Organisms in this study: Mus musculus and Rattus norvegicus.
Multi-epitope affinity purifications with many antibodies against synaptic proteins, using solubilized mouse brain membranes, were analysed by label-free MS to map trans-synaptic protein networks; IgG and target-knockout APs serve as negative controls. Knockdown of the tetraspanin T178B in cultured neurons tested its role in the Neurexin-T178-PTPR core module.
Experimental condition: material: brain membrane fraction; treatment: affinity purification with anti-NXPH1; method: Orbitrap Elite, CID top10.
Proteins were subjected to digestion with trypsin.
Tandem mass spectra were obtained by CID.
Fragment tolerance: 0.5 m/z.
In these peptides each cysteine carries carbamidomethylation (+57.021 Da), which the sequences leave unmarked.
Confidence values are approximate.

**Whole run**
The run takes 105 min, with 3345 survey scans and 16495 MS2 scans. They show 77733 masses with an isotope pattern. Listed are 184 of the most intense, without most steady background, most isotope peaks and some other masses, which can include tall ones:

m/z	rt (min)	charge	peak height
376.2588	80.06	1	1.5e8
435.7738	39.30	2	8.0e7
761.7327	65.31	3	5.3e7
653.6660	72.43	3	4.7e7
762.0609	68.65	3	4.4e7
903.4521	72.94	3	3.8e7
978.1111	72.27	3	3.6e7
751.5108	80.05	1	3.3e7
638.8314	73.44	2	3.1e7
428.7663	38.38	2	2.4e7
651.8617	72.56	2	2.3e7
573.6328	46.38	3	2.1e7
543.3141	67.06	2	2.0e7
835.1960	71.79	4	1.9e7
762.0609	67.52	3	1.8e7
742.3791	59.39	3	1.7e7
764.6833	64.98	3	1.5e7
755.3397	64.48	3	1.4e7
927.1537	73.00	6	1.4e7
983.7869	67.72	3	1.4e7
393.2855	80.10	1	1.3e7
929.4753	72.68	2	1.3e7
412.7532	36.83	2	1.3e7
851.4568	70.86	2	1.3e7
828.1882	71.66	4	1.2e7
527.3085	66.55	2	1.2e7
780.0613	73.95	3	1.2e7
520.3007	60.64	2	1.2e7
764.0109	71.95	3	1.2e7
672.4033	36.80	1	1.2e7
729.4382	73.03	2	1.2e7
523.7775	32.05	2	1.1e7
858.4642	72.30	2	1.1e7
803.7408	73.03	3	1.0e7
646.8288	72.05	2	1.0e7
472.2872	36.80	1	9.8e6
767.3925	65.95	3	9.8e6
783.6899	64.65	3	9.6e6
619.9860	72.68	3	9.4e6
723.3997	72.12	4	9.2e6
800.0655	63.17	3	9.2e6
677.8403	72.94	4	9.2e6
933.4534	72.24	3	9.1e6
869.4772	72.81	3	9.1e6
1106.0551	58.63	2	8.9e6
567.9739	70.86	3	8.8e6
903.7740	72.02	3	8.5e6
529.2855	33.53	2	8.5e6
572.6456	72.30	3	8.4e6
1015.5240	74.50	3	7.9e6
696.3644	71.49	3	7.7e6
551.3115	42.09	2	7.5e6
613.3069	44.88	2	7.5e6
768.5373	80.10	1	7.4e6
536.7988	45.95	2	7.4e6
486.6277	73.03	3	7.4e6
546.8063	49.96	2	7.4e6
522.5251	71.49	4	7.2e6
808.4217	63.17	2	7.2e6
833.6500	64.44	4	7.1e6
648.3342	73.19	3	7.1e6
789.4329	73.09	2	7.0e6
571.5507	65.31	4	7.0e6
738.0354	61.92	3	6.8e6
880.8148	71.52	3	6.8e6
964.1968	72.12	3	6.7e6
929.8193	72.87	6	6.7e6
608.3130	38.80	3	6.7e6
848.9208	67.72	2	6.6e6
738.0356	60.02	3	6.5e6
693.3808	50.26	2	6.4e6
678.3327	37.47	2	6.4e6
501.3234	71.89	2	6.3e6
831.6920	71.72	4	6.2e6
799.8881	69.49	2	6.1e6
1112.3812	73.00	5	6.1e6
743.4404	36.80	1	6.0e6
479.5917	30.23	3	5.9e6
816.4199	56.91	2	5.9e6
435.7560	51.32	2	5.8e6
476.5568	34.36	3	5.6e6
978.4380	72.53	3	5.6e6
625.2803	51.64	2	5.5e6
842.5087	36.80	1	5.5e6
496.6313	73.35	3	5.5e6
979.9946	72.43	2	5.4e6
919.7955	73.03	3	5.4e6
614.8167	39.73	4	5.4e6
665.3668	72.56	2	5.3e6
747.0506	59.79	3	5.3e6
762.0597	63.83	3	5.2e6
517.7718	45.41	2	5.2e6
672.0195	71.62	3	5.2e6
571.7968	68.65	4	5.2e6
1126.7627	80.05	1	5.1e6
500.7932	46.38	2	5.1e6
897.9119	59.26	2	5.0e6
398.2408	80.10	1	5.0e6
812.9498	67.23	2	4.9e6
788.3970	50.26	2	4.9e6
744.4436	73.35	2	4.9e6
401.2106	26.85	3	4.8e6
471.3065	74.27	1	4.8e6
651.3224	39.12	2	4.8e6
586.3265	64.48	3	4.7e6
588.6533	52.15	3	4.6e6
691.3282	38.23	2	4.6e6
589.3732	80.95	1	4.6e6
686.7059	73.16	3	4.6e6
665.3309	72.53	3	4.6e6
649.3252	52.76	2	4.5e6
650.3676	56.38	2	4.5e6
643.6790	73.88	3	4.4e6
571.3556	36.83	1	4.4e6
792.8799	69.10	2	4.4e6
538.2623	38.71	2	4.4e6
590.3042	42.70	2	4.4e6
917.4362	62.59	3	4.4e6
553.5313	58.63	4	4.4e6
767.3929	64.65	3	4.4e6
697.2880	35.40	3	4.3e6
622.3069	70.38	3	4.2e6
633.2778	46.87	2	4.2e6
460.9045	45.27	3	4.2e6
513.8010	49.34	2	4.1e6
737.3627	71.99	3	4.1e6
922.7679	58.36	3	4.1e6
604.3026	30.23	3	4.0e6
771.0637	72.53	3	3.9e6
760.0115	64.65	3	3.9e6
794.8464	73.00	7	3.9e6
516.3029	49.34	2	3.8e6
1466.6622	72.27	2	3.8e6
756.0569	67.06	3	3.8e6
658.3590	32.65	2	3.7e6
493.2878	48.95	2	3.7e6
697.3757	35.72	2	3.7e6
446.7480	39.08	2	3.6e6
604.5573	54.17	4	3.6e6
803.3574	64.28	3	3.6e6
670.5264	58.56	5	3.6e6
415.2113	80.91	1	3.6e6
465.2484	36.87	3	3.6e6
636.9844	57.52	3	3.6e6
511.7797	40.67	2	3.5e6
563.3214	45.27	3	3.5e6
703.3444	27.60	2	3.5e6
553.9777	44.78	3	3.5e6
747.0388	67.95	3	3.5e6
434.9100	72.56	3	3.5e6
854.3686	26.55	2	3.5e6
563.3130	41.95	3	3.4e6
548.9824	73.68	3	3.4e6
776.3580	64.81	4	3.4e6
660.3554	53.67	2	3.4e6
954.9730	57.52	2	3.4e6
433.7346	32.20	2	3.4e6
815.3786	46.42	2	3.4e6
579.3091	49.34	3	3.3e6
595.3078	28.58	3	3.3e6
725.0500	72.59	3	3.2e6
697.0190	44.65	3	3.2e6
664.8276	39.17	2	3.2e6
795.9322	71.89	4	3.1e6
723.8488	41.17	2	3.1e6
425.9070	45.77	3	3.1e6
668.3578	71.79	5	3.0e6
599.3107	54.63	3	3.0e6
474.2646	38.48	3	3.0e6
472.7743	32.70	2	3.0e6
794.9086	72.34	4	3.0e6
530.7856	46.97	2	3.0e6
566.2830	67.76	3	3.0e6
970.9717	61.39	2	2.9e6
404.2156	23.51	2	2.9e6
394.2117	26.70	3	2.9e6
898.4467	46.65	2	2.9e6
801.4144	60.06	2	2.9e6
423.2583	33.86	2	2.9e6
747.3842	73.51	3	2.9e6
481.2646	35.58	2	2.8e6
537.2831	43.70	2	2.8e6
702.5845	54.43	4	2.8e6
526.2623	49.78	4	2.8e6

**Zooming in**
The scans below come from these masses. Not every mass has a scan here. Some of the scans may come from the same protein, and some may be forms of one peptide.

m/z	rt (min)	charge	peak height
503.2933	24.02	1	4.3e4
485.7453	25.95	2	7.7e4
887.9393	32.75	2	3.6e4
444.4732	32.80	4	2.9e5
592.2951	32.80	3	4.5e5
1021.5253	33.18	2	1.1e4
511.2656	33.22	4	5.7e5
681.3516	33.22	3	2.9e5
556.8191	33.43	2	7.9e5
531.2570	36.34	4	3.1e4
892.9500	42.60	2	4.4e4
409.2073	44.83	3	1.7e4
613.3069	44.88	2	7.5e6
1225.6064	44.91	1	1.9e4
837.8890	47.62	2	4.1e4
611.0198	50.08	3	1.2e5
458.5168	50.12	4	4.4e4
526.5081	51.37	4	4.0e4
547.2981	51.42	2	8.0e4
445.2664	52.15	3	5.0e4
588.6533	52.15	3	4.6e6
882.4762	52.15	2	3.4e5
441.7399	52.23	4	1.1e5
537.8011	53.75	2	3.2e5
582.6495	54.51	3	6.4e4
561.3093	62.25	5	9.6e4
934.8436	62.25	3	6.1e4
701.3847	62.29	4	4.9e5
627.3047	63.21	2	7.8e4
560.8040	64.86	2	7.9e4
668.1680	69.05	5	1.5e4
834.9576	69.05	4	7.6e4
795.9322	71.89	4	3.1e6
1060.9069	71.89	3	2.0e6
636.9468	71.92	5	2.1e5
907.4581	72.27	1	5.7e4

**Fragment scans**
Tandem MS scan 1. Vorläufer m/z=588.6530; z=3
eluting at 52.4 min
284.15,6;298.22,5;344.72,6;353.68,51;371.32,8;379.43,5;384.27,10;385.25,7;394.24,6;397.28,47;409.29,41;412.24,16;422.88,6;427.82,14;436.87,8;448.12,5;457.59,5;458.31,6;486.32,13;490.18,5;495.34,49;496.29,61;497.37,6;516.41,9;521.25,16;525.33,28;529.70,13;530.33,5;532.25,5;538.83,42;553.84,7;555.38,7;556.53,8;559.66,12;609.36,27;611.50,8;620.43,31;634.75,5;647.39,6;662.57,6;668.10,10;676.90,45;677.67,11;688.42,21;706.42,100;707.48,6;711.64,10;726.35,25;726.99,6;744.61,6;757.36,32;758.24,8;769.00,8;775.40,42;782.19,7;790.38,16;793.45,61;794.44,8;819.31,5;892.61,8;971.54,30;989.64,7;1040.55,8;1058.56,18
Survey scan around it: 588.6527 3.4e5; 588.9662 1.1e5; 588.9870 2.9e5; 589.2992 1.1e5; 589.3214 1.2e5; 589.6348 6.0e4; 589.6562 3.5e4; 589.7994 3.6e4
Candidate: SPQVLYSPVSPLSPHR
Chance of being right: 99%
From: Protein bassoon (Bsn, O88737)
Fragment matches: a_4+ = 384.27; b_4-H2O+ = 394.24; y_7++ = 397.28; y_3+ = 409.29; b_4+ = 412.24; b_8-H2O++ = 427.82; b_8++ = 436.87; b_9++ or y_9-H2O++ = 486.32; y_9++ = 495.34; y_4+ = 496.29; b_5+ = 525.33; y_10++ = 538.83; y_15+++ = 559.66; y_5+ = 609.36; y_11++ = 620.43; y_12-H2O++ = 668.10; y_12++ = 676.90; b_6+ = 688.42; y_6+ = 706.42; y_6+ isotope = 707.48; y_13++ = 726.35; b_7-H2O+ = 757.36; b_7-H2O+ isotope = 758.24; b_7+ = 775.40; y_14++ = 790.38; y_7+ = 793.45; y_7+ isotope = 794.44; y_8+ = 892.61; b_9+ = 971.54; y_9+ = 989.64; b_10-H2O+ = 1040.55; b_10+ = 1058.56

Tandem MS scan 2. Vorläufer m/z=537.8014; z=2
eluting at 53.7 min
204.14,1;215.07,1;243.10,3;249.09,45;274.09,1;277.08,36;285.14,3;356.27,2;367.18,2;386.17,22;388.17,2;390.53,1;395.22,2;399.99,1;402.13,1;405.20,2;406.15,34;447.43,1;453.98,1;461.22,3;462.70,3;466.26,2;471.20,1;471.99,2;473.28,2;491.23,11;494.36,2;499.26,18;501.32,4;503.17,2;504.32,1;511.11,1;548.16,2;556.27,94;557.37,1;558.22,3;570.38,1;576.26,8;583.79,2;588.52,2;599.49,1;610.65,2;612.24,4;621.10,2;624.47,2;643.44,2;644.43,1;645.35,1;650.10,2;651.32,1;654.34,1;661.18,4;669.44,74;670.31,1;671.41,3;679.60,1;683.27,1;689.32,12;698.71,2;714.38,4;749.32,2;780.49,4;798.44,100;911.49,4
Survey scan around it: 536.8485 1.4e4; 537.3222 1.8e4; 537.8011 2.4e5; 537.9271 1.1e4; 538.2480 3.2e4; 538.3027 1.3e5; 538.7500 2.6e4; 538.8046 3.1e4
Candidate: YLELGIT(-18.01)QR
Chance of being right: 80%
Competing matches: none of these (20%)
From: Protein bassoon (Bsn, O88737), if the peptide is right
Fragment matches: a_2+ = 249.09; b_2+ = 277.08; y_2-H2O+ = 285.14; y_3+ = 386.17; b_3-H2O+ = 388.17; b_3+ = 406.15; a_4+ = 491.23; y_4+ = 499.26; b_4-H2O+ = 501.32; y_5+ = 556.27; y_5+ isotope = 557.37; b_5-H2O+ = 558.22; b_5+ = 576.26; y_6+ = 669.44; y_6+ isotope = 670.31; b_6-H2O+ = 671.41; b_6+ = 689.32; y_7-H2O+ = 780.49; y_7+ = 798.44; y_8+ = 911.49

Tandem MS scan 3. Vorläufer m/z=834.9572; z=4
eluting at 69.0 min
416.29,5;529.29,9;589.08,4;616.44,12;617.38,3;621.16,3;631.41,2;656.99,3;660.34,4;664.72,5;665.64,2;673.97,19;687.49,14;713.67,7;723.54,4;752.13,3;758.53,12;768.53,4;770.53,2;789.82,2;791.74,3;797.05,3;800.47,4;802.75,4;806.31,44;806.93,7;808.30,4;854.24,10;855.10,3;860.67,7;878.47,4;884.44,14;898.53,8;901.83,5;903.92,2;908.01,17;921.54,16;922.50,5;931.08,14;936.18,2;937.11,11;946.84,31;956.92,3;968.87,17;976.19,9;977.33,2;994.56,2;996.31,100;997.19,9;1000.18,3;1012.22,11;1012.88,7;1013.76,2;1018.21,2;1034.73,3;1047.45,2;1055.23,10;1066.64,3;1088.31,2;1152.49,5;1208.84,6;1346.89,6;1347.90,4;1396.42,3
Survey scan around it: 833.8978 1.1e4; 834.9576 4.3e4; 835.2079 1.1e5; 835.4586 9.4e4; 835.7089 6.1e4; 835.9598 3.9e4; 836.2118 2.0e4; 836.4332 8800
Candidate: RTLPSPPPEEAHLPLAGQVPSQLYAASLLQR
Chance of being right: 99%
From: Protein bassoon (Bsn, O88737)
Fragment matches: y_3+ = 416.29; y_4+ = 529.29; y_5+ = 616.44; y_5+ isotope = 617.38; b_12++ = 656.99; y_12++ = 673.97; y_6+ = 687.49; y_13++ = 723.54; y_7+ = 758.53; b_23+++ = 806.31; b_16++ = 854.24; b_25+++ = 884.44; y_17++ or b_26+++ = 908.01; y_8+ = 921.54; y_8+ isotope = 922.50; b_27+++ = 937.11; b_18++ = 946.84; b_19++ = 996.31; y_9+ = 1034.73; b_30+++ or y_30-H2O+++ = 1055.23; b_21++ = 1088.31; b_23++ = 1208.84; y_12+ = 1346.89; y_12+ isotope = 1347.90

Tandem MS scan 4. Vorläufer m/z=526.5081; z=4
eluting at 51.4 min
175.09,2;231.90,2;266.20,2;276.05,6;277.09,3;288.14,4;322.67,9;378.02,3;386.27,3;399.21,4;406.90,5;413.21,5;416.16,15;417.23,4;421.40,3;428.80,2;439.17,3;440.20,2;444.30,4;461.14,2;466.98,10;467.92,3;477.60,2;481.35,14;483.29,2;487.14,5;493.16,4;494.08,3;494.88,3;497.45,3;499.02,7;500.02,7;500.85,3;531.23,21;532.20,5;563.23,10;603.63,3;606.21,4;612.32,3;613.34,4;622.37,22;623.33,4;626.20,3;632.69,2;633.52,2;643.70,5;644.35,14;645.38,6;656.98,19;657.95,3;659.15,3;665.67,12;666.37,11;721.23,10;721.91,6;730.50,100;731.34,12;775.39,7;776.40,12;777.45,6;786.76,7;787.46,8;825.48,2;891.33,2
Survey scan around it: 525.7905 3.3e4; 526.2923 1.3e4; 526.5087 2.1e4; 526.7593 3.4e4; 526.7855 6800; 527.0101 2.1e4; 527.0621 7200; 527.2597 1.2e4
Candidate: GLGEHRDYLSDSELN(+0.98)QLR
Chance of being right: 75%
Competing matches: GLGEHRDYLSDSELNQ(+0.98)LR (25%)
These differ only in where the modification sits.
From: Protein bassoon (Bsn, O88737)
Fragment matches, taking the likeliest candidate: y_1+ = 175.09; y_2+ = 288.14; y_5++ = 322.67; y_3+ = 416.16; y_3+ isotope = 417.23; y_4+ = 531.23; y_4+ isotope = 532.20; b_15+++ = 563.23; b_11++ = 622.37; y_5+ = 644.35; y_5+ isotope = 645.38; b_12-H2O++ = 656.98; b_12++ = 665.67; b_13-H2O++ = 721.23; b_13++ = 730.50

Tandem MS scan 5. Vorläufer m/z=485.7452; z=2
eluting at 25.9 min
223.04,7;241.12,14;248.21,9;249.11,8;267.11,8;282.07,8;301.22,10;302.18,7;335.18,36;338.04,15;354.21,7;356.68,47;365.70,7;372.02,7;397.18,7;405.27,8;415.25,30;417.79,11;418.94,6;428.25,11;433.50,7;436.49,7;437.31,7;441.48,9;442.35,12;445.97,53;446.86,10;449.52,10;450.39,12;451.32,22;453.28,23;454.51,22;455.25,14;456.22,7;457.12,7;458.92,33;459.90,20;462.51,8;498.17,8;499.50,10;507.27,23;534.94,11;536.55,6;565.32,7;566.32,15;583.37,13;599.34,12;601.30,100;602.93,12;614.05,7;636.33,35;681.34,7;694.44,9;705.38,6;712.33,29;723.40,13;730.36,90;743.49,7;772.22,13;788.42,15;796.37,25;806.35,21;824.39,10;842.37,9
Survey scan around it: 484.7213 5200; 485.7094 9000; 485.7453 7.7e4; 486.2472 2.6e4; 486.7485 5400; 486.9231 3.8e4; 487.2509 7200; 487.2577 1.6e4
Candidate: (+27.99)-LVEHESTK
Chance of being right: 85%
Competing matches: none of these (15%)
From: Protein bassoon (Bsn, O88737)
Fragment matches: b_2+ = 241.12; y_2+ = 248.21; y_5++ = 301.22; y_3+ = 335.18; y_6-H2O++ = 356.68; y_6++ = 365.70; y_7++ = 415.25; b_4+ = 507.27; y_5+ = 601.30; b_5+ = 636.33; b_6-H2O+ = 705.38; y_6-H2O+ = 712.33; b_6+ = 723.40; y_6+ = 730.36; a_7+ = 796.37; b_7-H2O+ = 806.35; b_7+ = 824.39

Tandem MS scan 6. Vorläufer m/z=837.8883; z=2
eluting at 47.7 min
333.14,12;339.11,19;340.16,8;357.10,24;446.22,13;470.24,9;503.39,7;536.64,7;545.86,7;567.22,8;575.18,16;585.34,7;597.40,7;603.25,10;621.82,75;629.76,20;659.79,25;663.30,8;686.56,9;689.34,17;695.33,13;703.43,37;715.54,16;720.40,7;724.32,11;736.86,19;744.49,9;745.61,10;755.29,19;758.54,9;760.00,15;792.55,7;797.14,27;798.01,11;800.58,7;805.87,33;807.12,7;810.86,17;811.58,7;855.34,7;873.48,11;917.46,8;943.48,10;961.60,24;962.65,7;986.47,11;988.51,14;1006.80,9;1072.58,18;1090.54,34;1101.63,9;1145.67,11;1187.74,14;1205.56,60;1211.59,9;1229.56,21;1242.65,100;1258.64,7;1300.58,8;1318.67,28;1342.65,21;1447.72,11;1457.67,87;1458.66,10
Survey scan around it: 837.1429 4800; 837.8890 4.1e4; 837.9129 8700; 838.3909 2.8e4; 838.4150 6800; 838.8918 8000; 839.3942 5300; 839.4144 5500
Candidate: (+27.99)-QAELDEEEKEIDAK
Chance of being right: 90%
From: Protein bassoon (Bsn, O88737) (or a close relative)
Fragment matches: y_3+ = 333.14; b_3-H2O+ = 339.11; b_3+ = 357.10; y_4+ = 446.22; b_4+ = 470.24; y_9++ = 545.86; b_5-H2O+ = 567.22; b_5+ = 585.34; y_10++ = 603.25; y_11++ = 659.79; y_6+ = 703.43; y_12-H2O++ = 715.54; b_12-H2O++ = 720.40; y_12++ = 724.32; y_13++ = 760.00; y_8-H2O+ = 943.48; y_8+ = 961.60; y_8+ isotope = 962.65; y_9-H2O+ = 1072.58; y_9+ = 1090.54; y_10+ = 1205.56; b_10-H2O+ = 1211.59; b_10+ = 1229.56; y_11+ = 1318.67; b_11+ = 1342.65; y_12+ = 1447.72; b_12+ = 1457.67; b_12+ isotope = 1458.66

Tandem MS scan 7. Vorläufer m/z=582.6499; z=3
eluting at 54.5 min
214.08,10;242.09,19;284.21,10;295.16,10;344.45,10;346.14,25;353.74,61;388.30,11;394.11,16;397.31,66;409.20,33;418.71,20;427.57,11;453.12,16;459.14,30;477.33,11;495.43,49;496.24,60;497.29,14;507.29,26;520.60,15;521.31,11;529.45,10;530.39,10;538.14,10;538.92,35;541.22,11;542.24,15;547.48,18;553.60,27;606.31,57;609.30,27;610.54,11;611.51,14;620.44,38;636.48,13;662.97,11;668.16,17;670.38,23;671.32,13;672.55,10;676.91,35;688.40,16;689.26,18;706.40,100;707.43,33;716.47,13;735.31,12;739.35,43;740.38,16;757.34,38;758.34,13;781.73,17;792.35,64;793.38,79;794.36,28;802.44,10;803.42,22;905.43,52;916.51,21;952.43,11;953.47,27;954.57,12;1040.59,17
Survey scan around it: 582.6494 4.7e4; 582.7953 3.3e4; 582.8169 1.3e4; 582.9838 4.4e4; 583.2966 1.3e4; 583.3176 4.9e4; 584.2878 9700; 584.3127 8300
Against scan 1, this peptide measures about 18.01 Da lighter. Shared peaks include scan 1's y_5+, y_6+, y_7+, y_7++, y_9++, y_10++, y_11++ and y_12++. Moved by the same mass: that scan's b_4+ to 394.11, b_5+ to 507.29, b_6+ to 670.38, b_7+ to 757.34, b_9+ to 953.47.
Candidate: S(-18.01)PQVLYSPVSPLSPHR
Chance of being right: 60%
Competing matches: SPQVLYS(-18.01)PVSPLSPHR (20%); none of these (20%)
These differ only in where the modification sits.
From: Protein bassoon (Bsn, O88737), if the peptide is right
Fragment matches, taking the likeliest candidate: b_3+ = 295.16; b_4+ = 394.11; y_7++ = 397.31; y_3+ = 409.20; b_8-H2O++ = 418.71; b_9++ = 477.33; y_9++ = 495.43; y_4+ = 496.24; y_4+ isotope = 497.29; b_5+ = 507.29; y_10++ = 538.92; y_5+ = 609.30; y_11++ = 620.44; b_6+ = 670.38; b_6+ isotope = 671.32; y_12++ = 676.91; y_6-H2O+ = 688.40; y_6+ = 706.40; y_6+ isotope = 707.43; b_7-H2O+ = 739.35; b_7+ = 757.34; b_7+ isotope = 758.34; y_7+ = 793.38; y_7+ isotope = 794.36; b_9+ = 953.47; b_9+ isotope = 954.57; b_10+ = 1040.59

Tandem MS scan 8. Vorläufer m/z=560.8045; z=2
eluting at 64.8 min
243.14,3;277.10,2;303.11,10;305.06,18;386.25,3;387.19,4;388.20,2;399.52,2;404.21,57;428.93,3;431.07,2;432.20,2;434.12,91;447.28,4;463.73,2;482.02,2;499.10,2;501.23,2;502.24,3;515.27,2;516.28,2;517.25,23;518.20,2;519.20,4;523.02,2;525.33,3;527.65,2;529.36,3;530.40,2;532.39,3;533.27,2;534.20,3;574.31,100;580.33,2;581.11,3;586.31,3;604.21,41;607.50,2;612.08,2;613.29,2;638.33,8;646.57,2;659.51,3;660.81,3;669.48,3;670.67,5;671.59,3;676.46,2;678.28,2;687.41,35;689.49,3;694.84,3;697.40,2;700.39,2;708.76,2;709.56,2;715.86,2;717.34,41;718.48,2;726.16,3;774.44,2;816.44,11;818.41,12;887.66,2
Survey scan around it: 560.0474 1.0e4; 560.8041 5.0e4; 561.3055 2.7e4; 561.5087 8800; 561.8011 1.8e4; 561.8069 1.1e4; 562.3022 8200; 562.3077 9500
Candidate: (+27.99)-YLELGITQR
Chance of being right: 90%
From: Protein bassoon (Bsn, O88737)
Fragment matches: a_2+ = 277.10; y_2+ = 303.11; b_2+ = 305.06; y_3-H2O+ = 386.25; y_3-NH3+ = 387.19; y_3+ = 404.21; b_3+ = 434.12; y_4+ = 517.25; y_4+ isotope = 518.20; a_4+ = 519.20; y_5+ = 574.31; b_5-H2O+ = 586.31; b_5+ = 604.21; y_6+ = 687.41; b_6+ = 717.34; b_6+ isotope = 718.48; y_7+ = 816.44; b_7+ = 818.41

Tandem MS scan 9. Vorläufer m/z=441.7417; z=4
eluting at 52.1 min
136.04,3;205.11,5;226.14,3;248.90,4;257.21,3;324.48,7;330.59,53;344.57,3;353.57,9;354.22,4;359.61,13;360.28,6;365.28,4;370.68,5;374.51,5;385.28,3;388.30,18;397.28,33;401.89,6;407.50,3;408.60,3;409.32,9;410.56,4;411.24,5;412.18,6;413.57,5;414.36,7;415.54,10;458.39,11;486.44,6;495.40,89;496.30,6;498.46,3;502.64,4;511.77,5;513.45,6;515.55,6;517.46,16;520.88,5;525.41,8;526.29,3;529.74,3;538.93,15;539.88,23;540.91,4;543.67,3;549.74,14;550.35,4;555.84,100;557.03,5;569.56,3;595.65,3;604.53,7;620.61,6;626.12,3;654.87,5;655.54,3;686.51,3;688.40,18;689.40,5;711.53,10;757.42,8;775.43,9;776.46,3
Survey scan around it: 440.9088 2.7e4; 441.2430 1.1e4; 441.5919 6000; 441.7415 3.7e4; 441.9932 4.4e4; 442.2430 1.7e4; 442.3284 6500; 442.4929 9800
The same neutral mass as scan 1, at another charge and at about the same time. The peaks in common include scan 1's b_4+, b_5+, b_6+, b_7+, y_3+, y_7++, y_9++ and y_10++.
Candidate: SPQVLYSPVSPLSPHR
Chance of being right: 99%
From: Protein bassoon (Bsn, O88737)
Fragment matches: imm(Y) = 136.04; y_9+++ = 330.59; y_10+++ = 359.61; b_7++ or y_7-H2O++ = 388.30; y_7++ = 397.28; y_3+ = 409.32; b_4+ = 412.18; y_9++ = 495.40; b_5+ = 525.41; b_5+ isotope = 526.29; y_10++ = 538.93; b_6+ = 688.40; b_7-H2O+ = 757.42; b_7+ = 775.43

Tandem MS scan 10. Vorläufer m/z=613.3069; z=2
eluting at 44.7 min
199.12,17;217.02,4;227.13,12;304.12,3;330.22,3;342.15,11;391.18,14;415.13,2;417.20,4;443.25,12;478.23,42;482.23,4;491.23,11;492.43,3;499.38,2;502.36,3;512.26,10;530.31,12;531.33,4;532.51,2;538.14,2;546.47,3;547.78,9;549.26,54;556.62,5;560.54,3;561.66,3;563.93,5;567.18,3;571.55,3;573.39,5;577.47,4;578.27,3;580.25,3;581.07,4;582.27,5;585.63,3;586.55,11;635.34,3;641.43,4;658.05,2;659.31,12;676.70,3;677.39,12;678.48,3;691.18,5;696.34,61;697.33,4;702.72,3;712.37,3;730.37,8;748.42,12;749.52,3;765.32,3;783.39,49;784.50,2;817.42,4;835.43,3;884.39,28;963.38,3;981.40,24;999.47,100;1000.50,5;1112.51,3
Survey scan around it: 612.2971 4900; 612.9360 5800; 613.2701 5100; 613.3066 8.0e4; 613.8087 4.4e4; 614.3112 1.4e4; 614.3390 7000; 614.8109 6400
Candidate: LLDTSFASSER
Chance of being right: 99%
From: Protein bassoon (Bsn, O88737)
Fragment matches: a_2+ = 199.12; b_2+ = 227.13; y_2+ = 304.12; b_3+ = 342.15; y_3+ = 391.18; b_4+ = 443.25; y_4+ = 478.23; y_9-H2O++ = 491.23; b_5-H2O+ = 512.26; b_5+ = 530.31; y_10-H2O++ = 547.78; y_5+ = 549.26; b_6-H2O+ = 659.31; b_6+ = 677.39; b_6+ isotope = 678.48; y_6+ = 696.34; y_6+ isotope = 697.33; b_7-H2O+ = 730.37; b_7+ = 748.42; b_7+ isotope = 749.52; y_7-H2O+ = 765.32; y_7+ = 783.39; y_7+ isotope = 784.50; b_8-H2O+ = 817.42; b_8+ = 835.43; y_8+ = 884.39; y_9-H2O+ = 981.40; y_9+ = 999.47; y_9+ isotope = 1000.50; y_10+ = 1112.51

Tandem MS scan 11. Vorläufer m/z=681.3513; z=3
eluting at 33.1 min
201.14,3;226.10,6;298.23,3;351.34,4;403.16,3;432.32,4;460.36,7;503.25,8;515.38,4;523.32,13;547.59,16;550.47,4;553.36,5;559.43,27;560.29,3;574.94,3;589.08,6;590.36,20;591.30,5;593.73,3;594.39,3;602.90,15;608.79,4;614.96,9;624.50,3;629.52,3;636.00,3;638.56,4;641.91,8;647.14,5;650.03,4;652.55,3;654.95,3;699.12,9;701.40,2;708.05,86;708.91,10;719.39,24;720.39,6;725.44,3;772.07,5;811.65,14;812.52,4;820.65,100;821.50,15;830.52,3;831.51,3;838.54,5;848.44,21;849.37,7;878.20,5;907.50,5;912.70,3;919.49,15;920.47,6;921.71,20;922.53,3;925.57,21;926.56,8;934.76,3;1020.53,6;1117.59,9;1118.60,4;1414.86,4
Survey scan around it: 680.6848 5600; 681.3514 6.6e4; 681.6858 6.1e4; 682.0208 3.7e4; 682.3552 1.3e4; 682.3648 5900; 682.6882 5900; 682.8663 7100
Candidate: SLSDPKPLSPTAEESAKER
Chance of being right: 99%
From: Protein bassoon (Bsn, O88737)
Fragment matches: b_2+ = 201.14; b_4+ = 403.16; y_3+ = 432.32; y_8++ = 460.36; y_4+ = 503.25; y_15+++ = 547.59; b_11-H2O++ = 553.36; y_10++ = 559.43; y_5+ = 590.36; y_5+ isotope = 591.30; y_11++ = 602.90; y_17+++ = 614.96; y_13-H2O++ = 699.12; y_6-H2O+ = 701.40; y_13++ = 708.05; y_6+ = 719.39; y_6+ isotope = 720.39; b_7+ = 725.44; y_14++ = 772.07; y_15-H2O++ = 811.65; y_15++ = 820.65; y_7-H2O+ = 830.52; b_8+ = 838.54; y_7+ = 848.44; y_7+ isotope = 849.37; y_16++ = 878.20; b_9-H2O+ = 907.50; y_8+ = 919.49; y_8+ isotope = 920.47; y_17++ = 921.71; b_9+ = 925.57; b_9+ isotope = 926.56; y_9+ = 1020.53; y_10+ = 1117.59; y_10+ isotope = 1118.60; y_13+ = 1414.86

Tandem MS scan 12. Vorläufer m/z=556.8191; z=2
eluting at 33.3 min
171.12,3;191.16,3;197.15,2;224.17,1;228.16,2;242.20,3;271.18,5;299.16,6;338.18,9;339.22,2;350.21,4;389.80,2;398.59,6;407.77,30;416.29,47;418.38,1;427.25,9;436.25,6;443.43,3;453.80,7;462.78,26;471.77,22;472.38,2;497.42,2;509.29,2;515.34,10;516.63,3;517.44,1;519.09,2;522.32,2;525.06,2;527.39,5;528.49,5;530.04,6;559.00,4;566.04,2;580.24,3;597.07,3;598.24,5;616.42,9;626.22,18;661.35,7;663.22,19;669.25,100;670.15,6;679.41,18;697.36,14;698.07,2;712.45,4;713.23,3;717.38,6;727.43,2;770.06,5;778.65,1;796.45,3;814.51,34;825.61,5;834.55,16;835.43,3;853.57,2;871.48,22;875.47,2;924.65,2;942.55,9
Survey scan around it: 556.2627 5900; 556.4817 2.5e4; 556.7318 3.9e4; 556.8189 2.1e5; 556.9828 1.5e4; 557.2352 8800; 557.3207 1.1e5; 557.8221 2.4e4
Candidate: GLAGPTTVPATK
Chance of being right: 99%
From: Protein bassoon (Bsn, O88737)
Fragment matches: b_2+ = 171.12; b_3-H2O+ = 224.17; b_3+ = 242.20; a_4+ = 271.18; b_4+ = 299.16; y_8++ = 407.77; y_4+ = 416.29; y_9-H2O++ = 427.25; y_9++ = 436.25; y_10-H2O++ = 462.78; y_10++ = 471.77; y_5+ = 515.34; y_11++ = 528.49; b_7-H2O+ = 580.24; b_7+ = 598.24; y_6+ = 616.42; b_8-H2O+ = 679.41; b_8+ = 697.36; y_7+ = 717.38; y_8-H2O+ = 796.45; y_8+ = 814.51; y_9-H2O+ = 853.57; y_9+ = 871.48; y_10+ = 942.55

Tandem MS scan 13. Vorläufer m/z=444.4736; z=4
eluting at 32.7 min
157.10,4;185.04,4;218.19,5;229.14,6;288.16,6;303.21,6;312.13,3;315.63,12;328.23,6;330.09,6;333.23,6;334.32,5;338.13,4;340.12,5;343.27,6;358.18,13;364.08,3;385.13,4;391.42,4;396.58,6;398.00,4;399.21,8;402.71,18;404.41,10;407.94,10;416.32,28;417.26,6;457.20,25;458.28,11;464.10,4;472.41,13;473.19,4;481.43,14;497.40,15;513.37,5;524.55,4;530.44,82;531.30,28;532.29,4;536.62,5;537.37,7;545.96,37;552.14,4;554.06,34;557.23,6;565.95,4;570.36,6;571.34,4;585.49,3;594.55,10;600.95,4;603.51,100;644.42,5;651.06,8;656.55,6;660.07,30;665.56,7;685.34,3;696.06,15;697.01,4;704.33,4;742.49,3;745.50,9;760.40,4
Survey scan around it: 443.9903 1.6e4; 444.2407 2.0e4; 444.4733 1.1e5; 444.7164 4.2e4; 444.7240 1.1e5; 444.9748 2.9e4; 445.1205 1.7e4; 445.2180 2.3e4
Compared with scan 6, this peptide measures about 100.10 Da heavier. The peaks in common include that scan's y_3+, y_9++, y_10++ and y_11++. Moved by the same mass: scan 6's b_3+ to 457.20 (b_4+ here), b_4+ to 570.36 (b_5+ here).
Candidate: KQAELDEEEKEIDAK
Chance of being right: 99%
From: Protein bassoon (Bsn, O88737) (or a close relative)
Fragment matches: y_2+ = 218.19; b_3+ = 328.23; y_3+ = 333.23; y_10+++ = 402.71; b_7++ or y_7-H2O++ = 407.94; b_4+ = 457.20; b_4+ isotope = 458.28; b_8++ or y_8-H2O++ = 472.41; y_8++ = 481.43; y_9++ = 545.96; b_5+ = 570.36; y_10++ = 603.51; y_11-H2O++ = 651.06; y_11++ = 660.07

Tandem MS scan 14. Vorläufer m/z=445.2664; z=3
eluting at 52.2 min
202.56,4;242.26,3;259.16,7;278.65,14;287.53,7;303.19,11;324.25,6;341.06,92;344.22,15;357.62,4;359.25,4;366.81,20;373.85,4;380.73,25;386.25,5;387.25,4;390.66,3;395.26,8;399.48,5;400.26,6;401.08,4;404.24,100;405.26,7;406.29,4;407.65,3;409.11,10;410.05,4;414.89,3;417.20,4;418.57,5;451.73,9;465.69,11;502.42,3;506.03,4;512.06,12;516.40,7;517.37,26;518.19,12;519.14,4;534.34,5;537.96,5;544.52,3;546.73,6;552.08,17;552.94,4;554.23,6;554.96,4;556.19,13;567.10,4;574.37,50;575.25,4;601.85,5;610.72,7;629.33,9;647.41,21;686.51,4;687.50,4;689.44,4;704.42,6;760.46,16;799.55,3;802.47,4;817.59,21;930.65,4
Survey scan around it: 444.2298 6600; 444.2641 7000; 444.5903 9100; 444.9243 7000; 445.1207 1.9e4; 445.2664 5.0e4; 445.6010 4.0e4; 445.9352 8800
Relative to scan 8, this peptide measures about 213.18 Da heavier. The peaks in common include scan 8's y_2+, y_3+, y_4+, y_5+ and y_6+. Moved by the same mass: scan 8's b_3+ to 647.41 (b_5+ here), b_5+ to 817.59 (b_7+ here), b_6+ to 930.65 (b_8+ here).
Candidate: LKYLELGITQR
Chance of being right: 99%
From: Protein bassoon (Bsn, O88737)
Fragment matches: b_2+ = 242.26; y_5-H2O++ = 278.65; y_2+ = 303.19; b_5++ = 324.25; y_6++ = 344.22; b_6++ = 380.73; y_3-H2O+ = 386.25; y_3+ = 404.24; y_7++ or b_7++ = 409.11; b_8++ or y_8++ = 465.69; b_9++ = 516.40; y_4+ = 517.37; y_4+ isotope = 518.19; y_5+ = 574.37; y_5+ isotope = 575.25; b_5-H2O+ = 629.33; b_5+ = 647.41; y_6+ = 687.50; b_6+ = 760.46; b_7+ = 817.59; b_8+ = 930.65

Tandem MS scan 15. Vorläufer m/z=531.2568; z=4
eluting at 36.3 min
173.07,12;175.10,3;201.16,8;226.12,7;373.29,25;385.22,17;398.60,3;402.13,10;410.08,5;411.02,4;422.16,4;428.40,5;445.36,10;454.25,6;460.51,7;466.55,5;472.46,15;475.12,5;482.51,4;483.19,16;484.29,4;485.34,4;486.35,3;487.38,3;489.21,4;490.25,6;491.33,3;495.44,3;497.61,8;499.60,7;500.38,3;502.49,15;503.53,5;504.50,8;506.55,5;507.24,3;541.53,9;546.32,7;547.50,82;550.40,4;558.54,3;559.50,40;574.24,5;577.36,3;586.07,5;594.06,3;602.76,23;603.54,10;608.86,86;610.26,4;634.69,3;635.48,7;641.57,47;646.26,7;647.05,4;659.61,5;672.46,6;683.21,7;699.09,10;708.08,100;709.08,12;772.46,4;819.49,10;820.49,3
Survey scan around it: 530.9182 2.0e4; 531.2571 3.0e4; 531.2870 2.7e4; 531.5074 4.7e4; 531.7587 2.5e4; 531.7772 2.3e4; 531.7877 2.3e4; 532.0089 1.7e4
Against scan 11, the neutral mass is about 79.97 Da heavier. Shared peaks include scan 11's b_2+, y_10++, y_13++ and y_15+++. Moved by the same mass, divided by the ion's charge: that scan's b_4+ to 483.19, y_17+++ to 641.57.
Candidate: SLS(+79.97)DPKPLSPTAEESAKER
Chance of being right: 65%
Competing matches: S(+79.97)LSDPKPLSPTAEESAKER (25%); SLSDPKPLS(+79.97)PTAEESAKER (5%)
These differ only in where the modification sits.
From: Protein bassoon (Bsn, O88737)
Fragment matches, taking the likeliest candidate: a_2+ = 173.07; y_1+ = 175.10; b_2+ = 201.16; y_10+++ = 373.29; b_4-H3PO4+ = 385.22; b_9-H3PO4++ = 454.25; y_13+++ = 472.46; b_4+ = 483.19; b_4+ isotope = 484.29; y_4-H2O+ = 485.34; y_15+++ = 547.50; y_10++ = 559.50; y_11++ or b_11++ = 602.76; y_17-H3PO4+++ = 608.86; b_6-H3PO4+ = 610.26; y_17+++ = 641.57; y_13-H2O++ = 699.09; y_13++ = 708.08

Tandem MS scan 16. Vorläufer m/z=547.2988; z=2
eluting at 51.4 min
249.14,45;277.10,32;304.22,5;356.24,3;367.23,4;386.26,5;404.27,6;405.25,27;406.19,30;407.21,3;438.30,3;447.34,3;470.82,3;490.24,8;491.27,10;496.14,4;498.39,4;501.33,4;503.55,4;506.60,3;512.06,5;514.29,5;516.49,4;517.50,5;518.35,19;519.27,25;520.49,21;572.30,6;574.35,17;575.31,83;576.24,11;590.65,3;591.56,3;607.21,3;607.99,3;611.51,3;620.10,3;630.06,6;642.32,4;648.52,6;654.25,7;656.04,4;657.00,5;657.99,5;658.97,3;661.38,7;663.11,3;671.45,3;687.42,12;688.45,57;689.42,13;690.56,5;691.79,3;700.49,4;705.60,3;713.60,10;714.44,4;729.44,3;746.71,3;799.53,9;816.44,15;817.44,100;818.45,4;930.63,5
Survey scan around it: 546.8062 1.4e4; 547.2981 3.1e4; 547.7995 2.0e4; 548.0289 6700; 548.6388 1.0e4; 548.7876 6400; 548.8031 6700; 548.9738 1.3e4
Candidate: YLELGITQ(+0.98)R
Chance of being right: 99%
From: Protein bassoon (Bsn, O88737)
Fragment matches: a_2+ = 249.14; b_2+ = 277.10; y_2+ = 304.22; y_3+ = 405.25; b_3+ = 406.19; b_3+ isotope = 407.21; a_4+ = 491.27; y_4+ = 518.35; b_4+ = 519.27; y_5+ = 575.31; a_6+ = 661.38; y_6+ = 688.45; b_6+ = 689.42; b_6+ isotope = 690.56; y_7-H2O+ = 799.53; y_7+ = 817.44; y_7+ isotope = 818.45

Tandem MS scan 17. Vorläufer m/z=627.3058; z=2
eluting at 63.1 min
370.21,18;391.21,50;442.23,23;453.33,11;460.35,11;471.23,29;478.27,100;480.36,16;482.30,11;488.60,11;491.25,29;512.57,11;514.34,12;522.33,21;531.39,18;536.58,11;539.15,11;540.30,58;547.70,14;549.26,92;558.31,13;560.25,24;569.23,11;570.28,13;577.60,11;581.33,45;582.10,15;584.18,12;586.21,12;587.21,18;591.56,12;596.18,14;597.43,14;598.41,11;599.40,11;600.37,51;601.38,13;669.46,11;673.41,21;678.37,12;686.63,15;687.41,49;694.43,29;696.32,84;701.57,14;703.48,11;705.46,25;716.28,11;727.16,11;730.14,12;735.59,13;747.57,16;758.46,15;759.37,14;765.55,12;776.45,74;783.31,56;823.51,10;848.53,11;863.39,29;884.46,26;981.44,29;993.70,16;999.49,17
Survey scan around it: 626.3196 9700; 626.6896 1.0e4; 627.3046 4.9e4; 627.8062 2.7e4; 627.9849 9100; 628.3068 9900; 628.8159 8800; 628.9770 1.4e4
Against scan 10, the neutral mass is about 28.00 Da heavier. Recurring here: that scan's y_3+, y_4+, y_5+, y_6+, y_7+, y_8+ and y_9+. Shifted by that mass: scan 10's b_3+ to 370.21, b_4+ to 471.23, b_5+ to 558.31, b_7+ to 776.45, b_8+ to 863.39.
Candidate: (+27.99)-LLDTSFASSER
Chance of being right: 90%
From: Protein bassoon (Bsn, O88737)
Fragment matches: b_3+ = 370.21; y_3+ = 391.21; b_4-H2O+ = 453.33; b_4+ = 471.23; y_4+ = 478.27; b_5-H2O+ = 540.30; y_5+ = 549.26; b_5+ = 558.31; y_6-H2O+ = 678.37; b_6-H2O+ = 687.41; y_6+ = 696.32; b_7+ = 776.45; y_7+ = 783.31; b_8+ = 863.39; y_8+ = 884.46; y_9-H2O+ = 981.44; y_9+ = 999.49

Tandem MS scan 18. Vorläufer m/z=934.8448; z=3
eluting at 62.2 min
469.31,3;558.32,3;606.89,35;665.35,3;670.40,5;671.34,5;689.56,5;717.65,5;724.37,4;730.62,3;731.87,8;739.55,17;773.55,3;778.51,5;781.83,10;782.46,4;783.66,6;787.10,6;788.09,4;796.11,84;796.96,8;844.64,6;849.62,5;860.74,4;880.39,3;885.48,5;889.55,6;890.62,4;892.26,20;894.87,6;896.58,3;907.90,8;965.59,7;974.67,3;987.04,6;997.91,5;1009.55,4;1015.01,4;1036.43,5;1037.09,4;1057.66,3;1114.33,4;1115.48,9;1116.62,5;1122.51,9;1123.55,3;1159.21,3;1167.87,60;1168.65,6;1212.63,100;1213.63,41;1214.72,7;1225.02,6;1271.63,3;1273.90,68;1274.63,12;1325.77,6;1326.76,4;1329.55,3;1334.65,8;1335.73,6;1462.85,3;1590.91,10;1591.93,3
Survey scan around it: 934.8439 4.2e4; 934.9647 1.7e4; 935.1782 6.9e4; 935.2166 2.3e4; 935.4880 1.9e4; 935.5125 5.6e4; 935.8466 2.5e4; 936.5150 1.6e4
Candidate: KKPDPLEIGYQAHLPPESLSQLVSR
Chance of being right: 90%
From: Protein bassoon (Bsn, O88737)
Fragment matches: b_4+ = 469.31; y_10++ = 558.32; y_11++ = 606.89; y_6+ = 689.56; y_13++ = 731.87; b_13++ = 739.55; b_14++ = 796.11; b_15++ = 844.64; y_8+ = 889.55; y_8+ isotope = 890.62; y_24+++ = 892.26; b_19++ = 1057.66; y_10+ = 1115.48; y_10+ isotope = 1116.62; y_21++ = 1167.87; y_11+ = 1212.63; y_11+ isotope = 1213.63; y_23++ = 1273.90; y_12+ = 1325.77; y_12+ isotope = 1326.76; y_13+ = 1462.85; b_14+ = 1590.91; b_14+ isotope = 1591.93

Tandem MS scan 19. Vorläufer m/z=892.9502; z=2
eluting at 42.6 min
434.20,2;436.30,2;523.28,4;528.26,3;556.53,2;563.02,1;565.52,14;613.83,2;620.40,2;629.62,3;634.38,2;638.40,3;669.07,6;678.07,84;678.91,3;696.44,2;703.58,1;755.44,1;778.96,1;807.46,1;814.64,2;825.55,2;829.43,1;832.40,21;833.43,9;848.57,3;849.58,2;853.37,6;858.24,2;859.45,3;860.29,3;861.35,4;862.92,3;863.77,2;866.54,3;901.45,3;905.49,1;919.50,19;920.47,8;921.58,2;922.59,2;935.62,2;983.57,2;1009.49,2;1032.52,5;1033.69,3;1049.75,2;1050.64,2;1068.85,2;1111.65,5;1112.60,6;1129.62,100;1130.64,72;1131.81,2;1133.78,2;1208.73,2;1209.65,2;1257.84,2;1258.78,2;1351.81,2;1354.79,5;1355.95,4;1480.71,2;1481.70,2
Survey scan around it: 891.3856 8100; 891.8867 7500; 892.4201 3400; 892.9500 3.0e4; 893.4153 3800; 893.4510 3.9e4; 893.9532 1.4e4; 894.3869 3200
Candidate: (+27.99)-SLSDPKPLSPTAEESAK
Chance of being right: 85%
Competing matches: none of these (15%)
From: Protein bassoon (Bsn, O88737)
Fragment matches: b_5+ = 528.26; y_11++ = 565.52; y_12++ = 629.62; y_6+ = 634.38; b_6-H2O+ = 638.40; y_13++ = 678.07; y_8+ = 832.40; y_8+ isotope = 833.43; b_8-H2O+ = 848.57; b_8-H2O+ isotope = 849.58; b_8+ = 866.54; y_9-H2O+ = 901.45; y_9+ = 919.50; y_9+ isotope = 920.47; y_11-H2O+ = 1111.65; y_11-NH3+ = 1112.60; y_11+ = 1129.62; y_11+ isotope = 1130.64; y_12+ = 1257.84; y_12+ isotope = 1258.78; y_13+ = 1354.79; y_13+ isotope = 1355.95; b_14+ = 1480.71

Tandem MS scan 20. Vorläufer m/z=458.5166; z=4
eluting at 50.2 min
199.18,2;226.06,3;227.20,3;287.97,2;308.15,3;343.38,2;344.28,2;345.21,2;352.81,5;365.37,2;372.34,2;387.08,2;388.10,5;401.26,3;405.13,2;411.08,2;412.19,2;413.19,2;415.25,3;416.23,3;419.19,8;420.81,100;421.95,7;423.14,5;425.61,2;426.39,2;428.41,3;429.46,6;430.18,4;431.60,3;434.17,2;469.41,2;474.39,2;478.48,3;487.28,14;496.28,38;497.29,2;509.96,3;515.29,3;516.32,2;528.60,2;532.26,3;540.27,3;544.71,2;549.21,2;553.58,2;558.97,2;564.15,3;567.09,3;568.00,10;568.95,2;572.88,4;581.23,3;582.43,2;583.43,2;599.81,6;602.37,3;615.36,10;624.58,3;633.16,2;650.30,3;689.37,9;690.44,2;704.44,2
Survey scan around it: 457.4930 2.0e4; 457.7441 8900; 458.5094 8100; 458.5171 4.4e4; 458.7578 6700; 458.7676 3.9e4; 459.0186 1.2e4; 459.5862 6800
Candidate: PAIHITAATDPKVEIVR
Chance of being right: 99%
From: Protein bassoon (Bsn, O88737)
Fragment matches: b_4+ = 419.19; y_7++ = 420.81; b_10-H2O++ = 487.28; b_10++ = 496.28; b_5+ = 532.26; y_5+ = 615.36

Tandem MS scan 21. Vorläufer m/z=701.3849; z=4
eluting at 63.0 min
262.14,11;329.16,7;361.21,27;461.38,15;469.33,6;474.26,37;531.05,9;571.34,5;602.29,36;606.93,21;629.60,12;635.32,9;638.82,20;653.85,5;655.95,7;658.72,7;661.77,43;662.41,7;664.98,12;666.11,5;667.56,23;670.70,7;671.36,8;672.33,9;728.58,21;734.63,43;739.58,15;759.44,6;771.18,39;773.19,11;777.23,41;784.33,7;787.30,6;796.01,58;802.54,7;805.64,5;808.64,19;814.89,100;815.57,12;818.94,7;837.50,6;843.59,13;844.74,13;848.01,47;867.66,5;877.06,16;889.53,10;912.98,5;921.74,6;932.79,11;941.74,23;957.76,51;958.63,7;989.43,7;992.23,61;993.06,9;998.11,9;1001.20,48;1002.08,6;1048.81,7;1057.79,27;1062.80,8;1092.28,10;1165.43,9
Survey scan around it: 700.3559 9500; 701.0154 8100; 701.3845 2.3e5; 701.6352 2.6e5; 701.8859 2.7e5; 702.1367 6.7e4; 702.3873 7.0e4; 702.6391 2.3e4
Same neutral mass as scan 18, in a different charge state. Recurring here: that scan's b_4+, b_13++, b_14++, b_19++, y_8+ and y_11++.
Candidate: KKPDPLEIGYQAHLPPESLSQLVSR
Chance of being right: 99%
From: Protein bassoon (Bsn, O88737)
Fragment matches: y_2+ = 262.14; y_3+ = 361.21; b_8++ = 461.38; b_4+ = 469.33; y_4+ = 474.26; b_14+++ = 531.05; b_10++ = 571.34; y_5+ = 602.29; y_11++ = 606.93; b_11++ = 635.32; b_17+++ = 638.82; b_12++ = 670.70; y_6-NH3+ = 672.33; b_20+++ = 734.63; b_13++ = 739.58; b_21+++ = 777.23; y_7-H2O+ = 784.33; b_14++ = 796.01; y_7+ = 802.54; b_22+++ = 814.89; b_23+++ = 848.01; b_24+++ = 877.06; y_8+ = 889.53; y_16++ = 912.98; b_8+ = 921.74; y_17++ = 941.74; b_17++ = 957.76; b_18-H2O++ = 992.23; y_18++ = 998.11; b_18++ = 1001.20; b_19++ = 1057.79; y_19++ = 1062.80; b_20-H2O++ = 1092.28; b_21++ = 1165.43

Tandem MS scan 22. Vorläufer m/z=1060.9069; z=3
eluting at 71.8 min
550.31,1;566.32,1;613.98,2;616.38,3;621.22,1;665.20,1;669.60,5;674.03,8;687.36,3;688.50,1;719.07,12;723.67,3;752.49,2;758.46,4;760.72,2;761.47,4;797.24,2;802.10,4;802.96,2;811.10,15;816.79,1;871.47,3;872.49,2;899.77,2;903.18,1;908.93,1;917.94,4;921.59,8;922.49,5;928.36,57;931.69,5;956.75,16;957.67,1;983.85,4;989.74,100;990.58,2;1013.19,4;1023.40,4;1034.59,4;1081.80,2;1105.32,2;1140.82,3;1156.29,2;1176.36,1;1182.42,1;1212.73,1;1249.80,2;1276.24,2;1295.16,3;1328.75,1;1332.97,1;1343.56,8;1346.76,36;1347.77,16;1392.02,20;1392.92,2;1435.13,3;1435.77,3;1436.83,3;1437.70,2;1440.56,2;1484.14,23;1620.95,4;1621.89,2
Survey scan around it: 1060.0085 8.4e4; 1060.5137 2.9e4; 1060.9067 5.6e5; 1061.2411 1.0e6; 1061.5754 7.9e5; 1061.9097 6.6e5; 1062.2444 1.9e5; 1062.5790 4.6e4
Compared with scan 3, this peptide measures about 156.10 Da lighter. The peaks in common include scan 3's y_5+, y_6+, y_7+, y_8+, y_9+, y_12+, y_12++ and y_13++. Shifted by that mass, divided by the ion's charge: that scan's b_19++ to 917.94 (b_18++ here).
Candidate: TLPSPPPEEAHLPLAGQVPSQLYAASLLQR
Chance of being right: 98%
From: Protein bassoon (Bsn, O88737)
Fragment matches: y_5+ = 616.38; y_12++ = 674.03; y_6+ = 687.36; y_6+ isotope = 688.50; y_13++ = 723.67; y_7+ = 758.46; b_18++ = 917.94; y_8+ = 921.59; y_8+ isotope = 922.49; y_26+++ = 928.36; y_18++ = 956.75; y_28+++ = 989.74; y_19++ = 1013.19; y_9+ = 1034.59; y_11+ = 1249.80; y_25++ = 1343.56; y_12+ = 1346.76; y_12+ isotope = 1347.77; y_26++ = 1392.02; y_27++ = 1435.13; y_28++ = 1484.14

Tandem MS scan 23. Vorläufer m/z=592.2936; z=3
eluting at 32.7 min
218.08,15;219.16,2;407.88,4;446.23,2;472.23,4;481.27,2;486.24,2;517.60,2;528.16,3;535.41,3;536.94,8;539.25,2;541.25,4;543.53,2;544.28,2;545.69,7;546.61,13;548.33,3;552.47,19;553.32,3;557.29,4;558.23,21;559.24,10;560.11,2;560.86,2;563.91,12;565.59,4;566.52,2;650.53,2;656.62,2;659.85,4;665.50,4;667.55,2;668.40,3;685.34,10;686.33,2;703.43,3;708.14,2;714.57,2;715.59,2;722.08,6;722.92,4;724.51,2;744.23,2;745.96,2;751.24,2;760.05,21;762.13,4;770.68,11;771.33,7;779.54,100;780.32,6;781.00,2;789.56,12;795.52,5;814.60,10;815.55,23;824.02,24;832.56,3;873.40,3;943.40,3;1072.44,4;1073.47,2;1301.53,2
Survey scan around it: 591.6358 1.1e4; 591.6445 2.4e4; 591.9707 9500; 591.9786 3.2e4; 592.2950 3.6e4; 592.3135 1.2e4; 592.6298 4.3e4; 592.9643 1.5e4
Same neutral mass as scan 13, at another charge and at about the same time. Shared peaks include scan 13's y_2+, y_8++, y_9++ and y_11++.
Candidate: KQAELDEEEKEIDAK
Chance of being right: 99%
From: Protein bassoon (Bsn, O88737) (or a close relative)
Fragment matches: y_2+ = 218.08; y_4+ = 446.23; y_8++ = 481.27; y_9++ = 545.69; b_5-H2O+ = 552.47; y_5-H2O+ = 557.29; y_5-NH3+ = 558.23; y_5-NH3+ isotope = 559.24; y_11++ = 659.85; b_11++ = 665.50; b_6-NH3+ = 668.40; b_6+ = 685.34; y_6+ = 703.43; b_12++ = 722.08; y_12++ = 724.51; y_13++ = 760.05; b_13++ = 779.54; y_14++ = 824.02; y_7+ = 832.56; b_8+ = 943.40; b_9+ = 1072.44; b_9+ isotope = 1073.47

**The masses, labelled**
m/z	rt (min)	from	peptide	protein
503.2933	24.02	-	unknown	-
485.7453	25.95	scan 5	(+27.99)-LVEHESTK	Bsn
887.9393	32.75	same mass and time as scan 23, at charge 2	KQAELDEEEKEIDAK	Bsn (or a close relative)
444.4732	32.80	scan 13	KQAELDEEEKEIDAK	Bsn (or a close relative)
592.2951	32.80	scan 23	KQAELDEEEKEIDAK	Bsn (or a close relative)
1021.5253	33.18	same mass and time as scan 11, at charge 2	SLSDPKPLSPTAEESAKER	Bsn
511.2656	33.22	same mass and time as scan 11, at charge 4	SLSDPKPLSPTAEESAKER	Bsn
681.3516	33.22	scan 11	SLSDPKPLSPTAEESAKER	Bsn
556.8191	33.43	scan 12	GLAGPTTVPATK	Bsn
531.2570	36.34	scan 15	SLS(+79.97)DPKPLSPTAEESAKER (site uncertain)	Bsn
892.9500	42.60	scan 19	(+27.99)-SLSDPKPLSPTAEESAK	Bsn
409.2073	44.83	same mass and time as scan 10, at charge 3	LLDTSFASSER	Bsn
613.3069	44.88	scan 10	LLDTSFASSER	Bsn
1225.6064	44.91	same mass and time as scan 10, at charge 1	LLDTSFASSER	Bsn
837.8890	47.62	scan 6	(+27.99)-QAELDEEEKEIDAK	Bsn (or a close relative)
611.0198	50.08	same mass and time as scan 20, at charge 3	PAIHITAATDPKVEIVR	Bsn
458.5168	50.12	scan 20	PAIHITAATDPKVEIVR	Bsn
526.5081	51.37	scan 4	GLGEHRDYLSDSELN(+0.98)QLR (site uncertain)	Bsn
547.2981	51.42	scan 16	YLELGITQ(+0.98)R	Bsn
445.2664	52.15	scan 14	LKYLELGITQR	Bsn
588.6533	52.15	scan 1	SPQVLYSPVSPLSPHR	Bsn
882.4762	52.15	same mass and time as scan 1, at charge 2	SPQVLYSPVSPLSPHR	Bsn
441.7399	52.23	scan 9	SPQVLYSPVSPLSPHR	Bsn
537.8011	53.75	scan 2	YLELGIT(-18.01)QR (uncertain)	Bsn, if the peptide is right
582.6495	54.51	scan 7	S(-18.01)PQVLYSPVSPLSPHR (uncertain)	Bsn, if the peptide is right
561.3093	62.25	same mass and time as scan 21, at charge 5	KKPDPLEIGYQAHLPPESLSQLVSR	Bsn
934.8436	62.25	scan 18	KKPDPLEIGYQAHLPPESLSQLVSR	Bsn
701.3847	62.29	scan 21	KKPDPLEIGYQAHLPPESLSQLVSR	Bsn
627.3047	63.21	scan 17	(+27.99)-LLDTSFASSER	Bsn
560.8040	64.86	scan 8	(+27.99)-YLELGITQR	Bsn
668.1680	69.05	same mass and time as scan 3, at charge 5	RTLPSPPPEEAHLPLAGQVPSQLYAASLLQR	Bsn
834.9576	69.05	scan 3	RTLPSPPPEEAHLPLAGQVPSQLYAASLLQR	Bsn
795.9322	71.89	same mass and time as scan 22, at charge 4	TLPSPPPEEAHLPLAGQVPSQLYAASLLQR	Bsn
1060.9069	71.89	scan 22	TLPSPPPEEAHLPLAGQVPSQLYAASLLQR	Bsn
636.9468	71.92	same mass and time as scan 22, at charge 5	TLPSPPPEEAHLPLAGQVPSQLYAASLLQR	Bsn
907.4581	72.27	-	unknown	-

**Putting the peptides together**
- Scans 1, 3, 4, 5, 6, 8, 9, 10, 11, 12, 13, 14, 15, 16, 17, 18, 19, 20, 21, 22 and 23: 15 peptides of Protein bassoon (Bsn, O88737). These scans cover residues 2695-2711, 2770-2794, 2799-2825, 2858-2876, 2904-2946, 2959-2966, 2970-2995 and 3013-3030 of its 3942 residues. 2 of the peptides could also come from a close relative. Scans 2 and 7 may belong here too.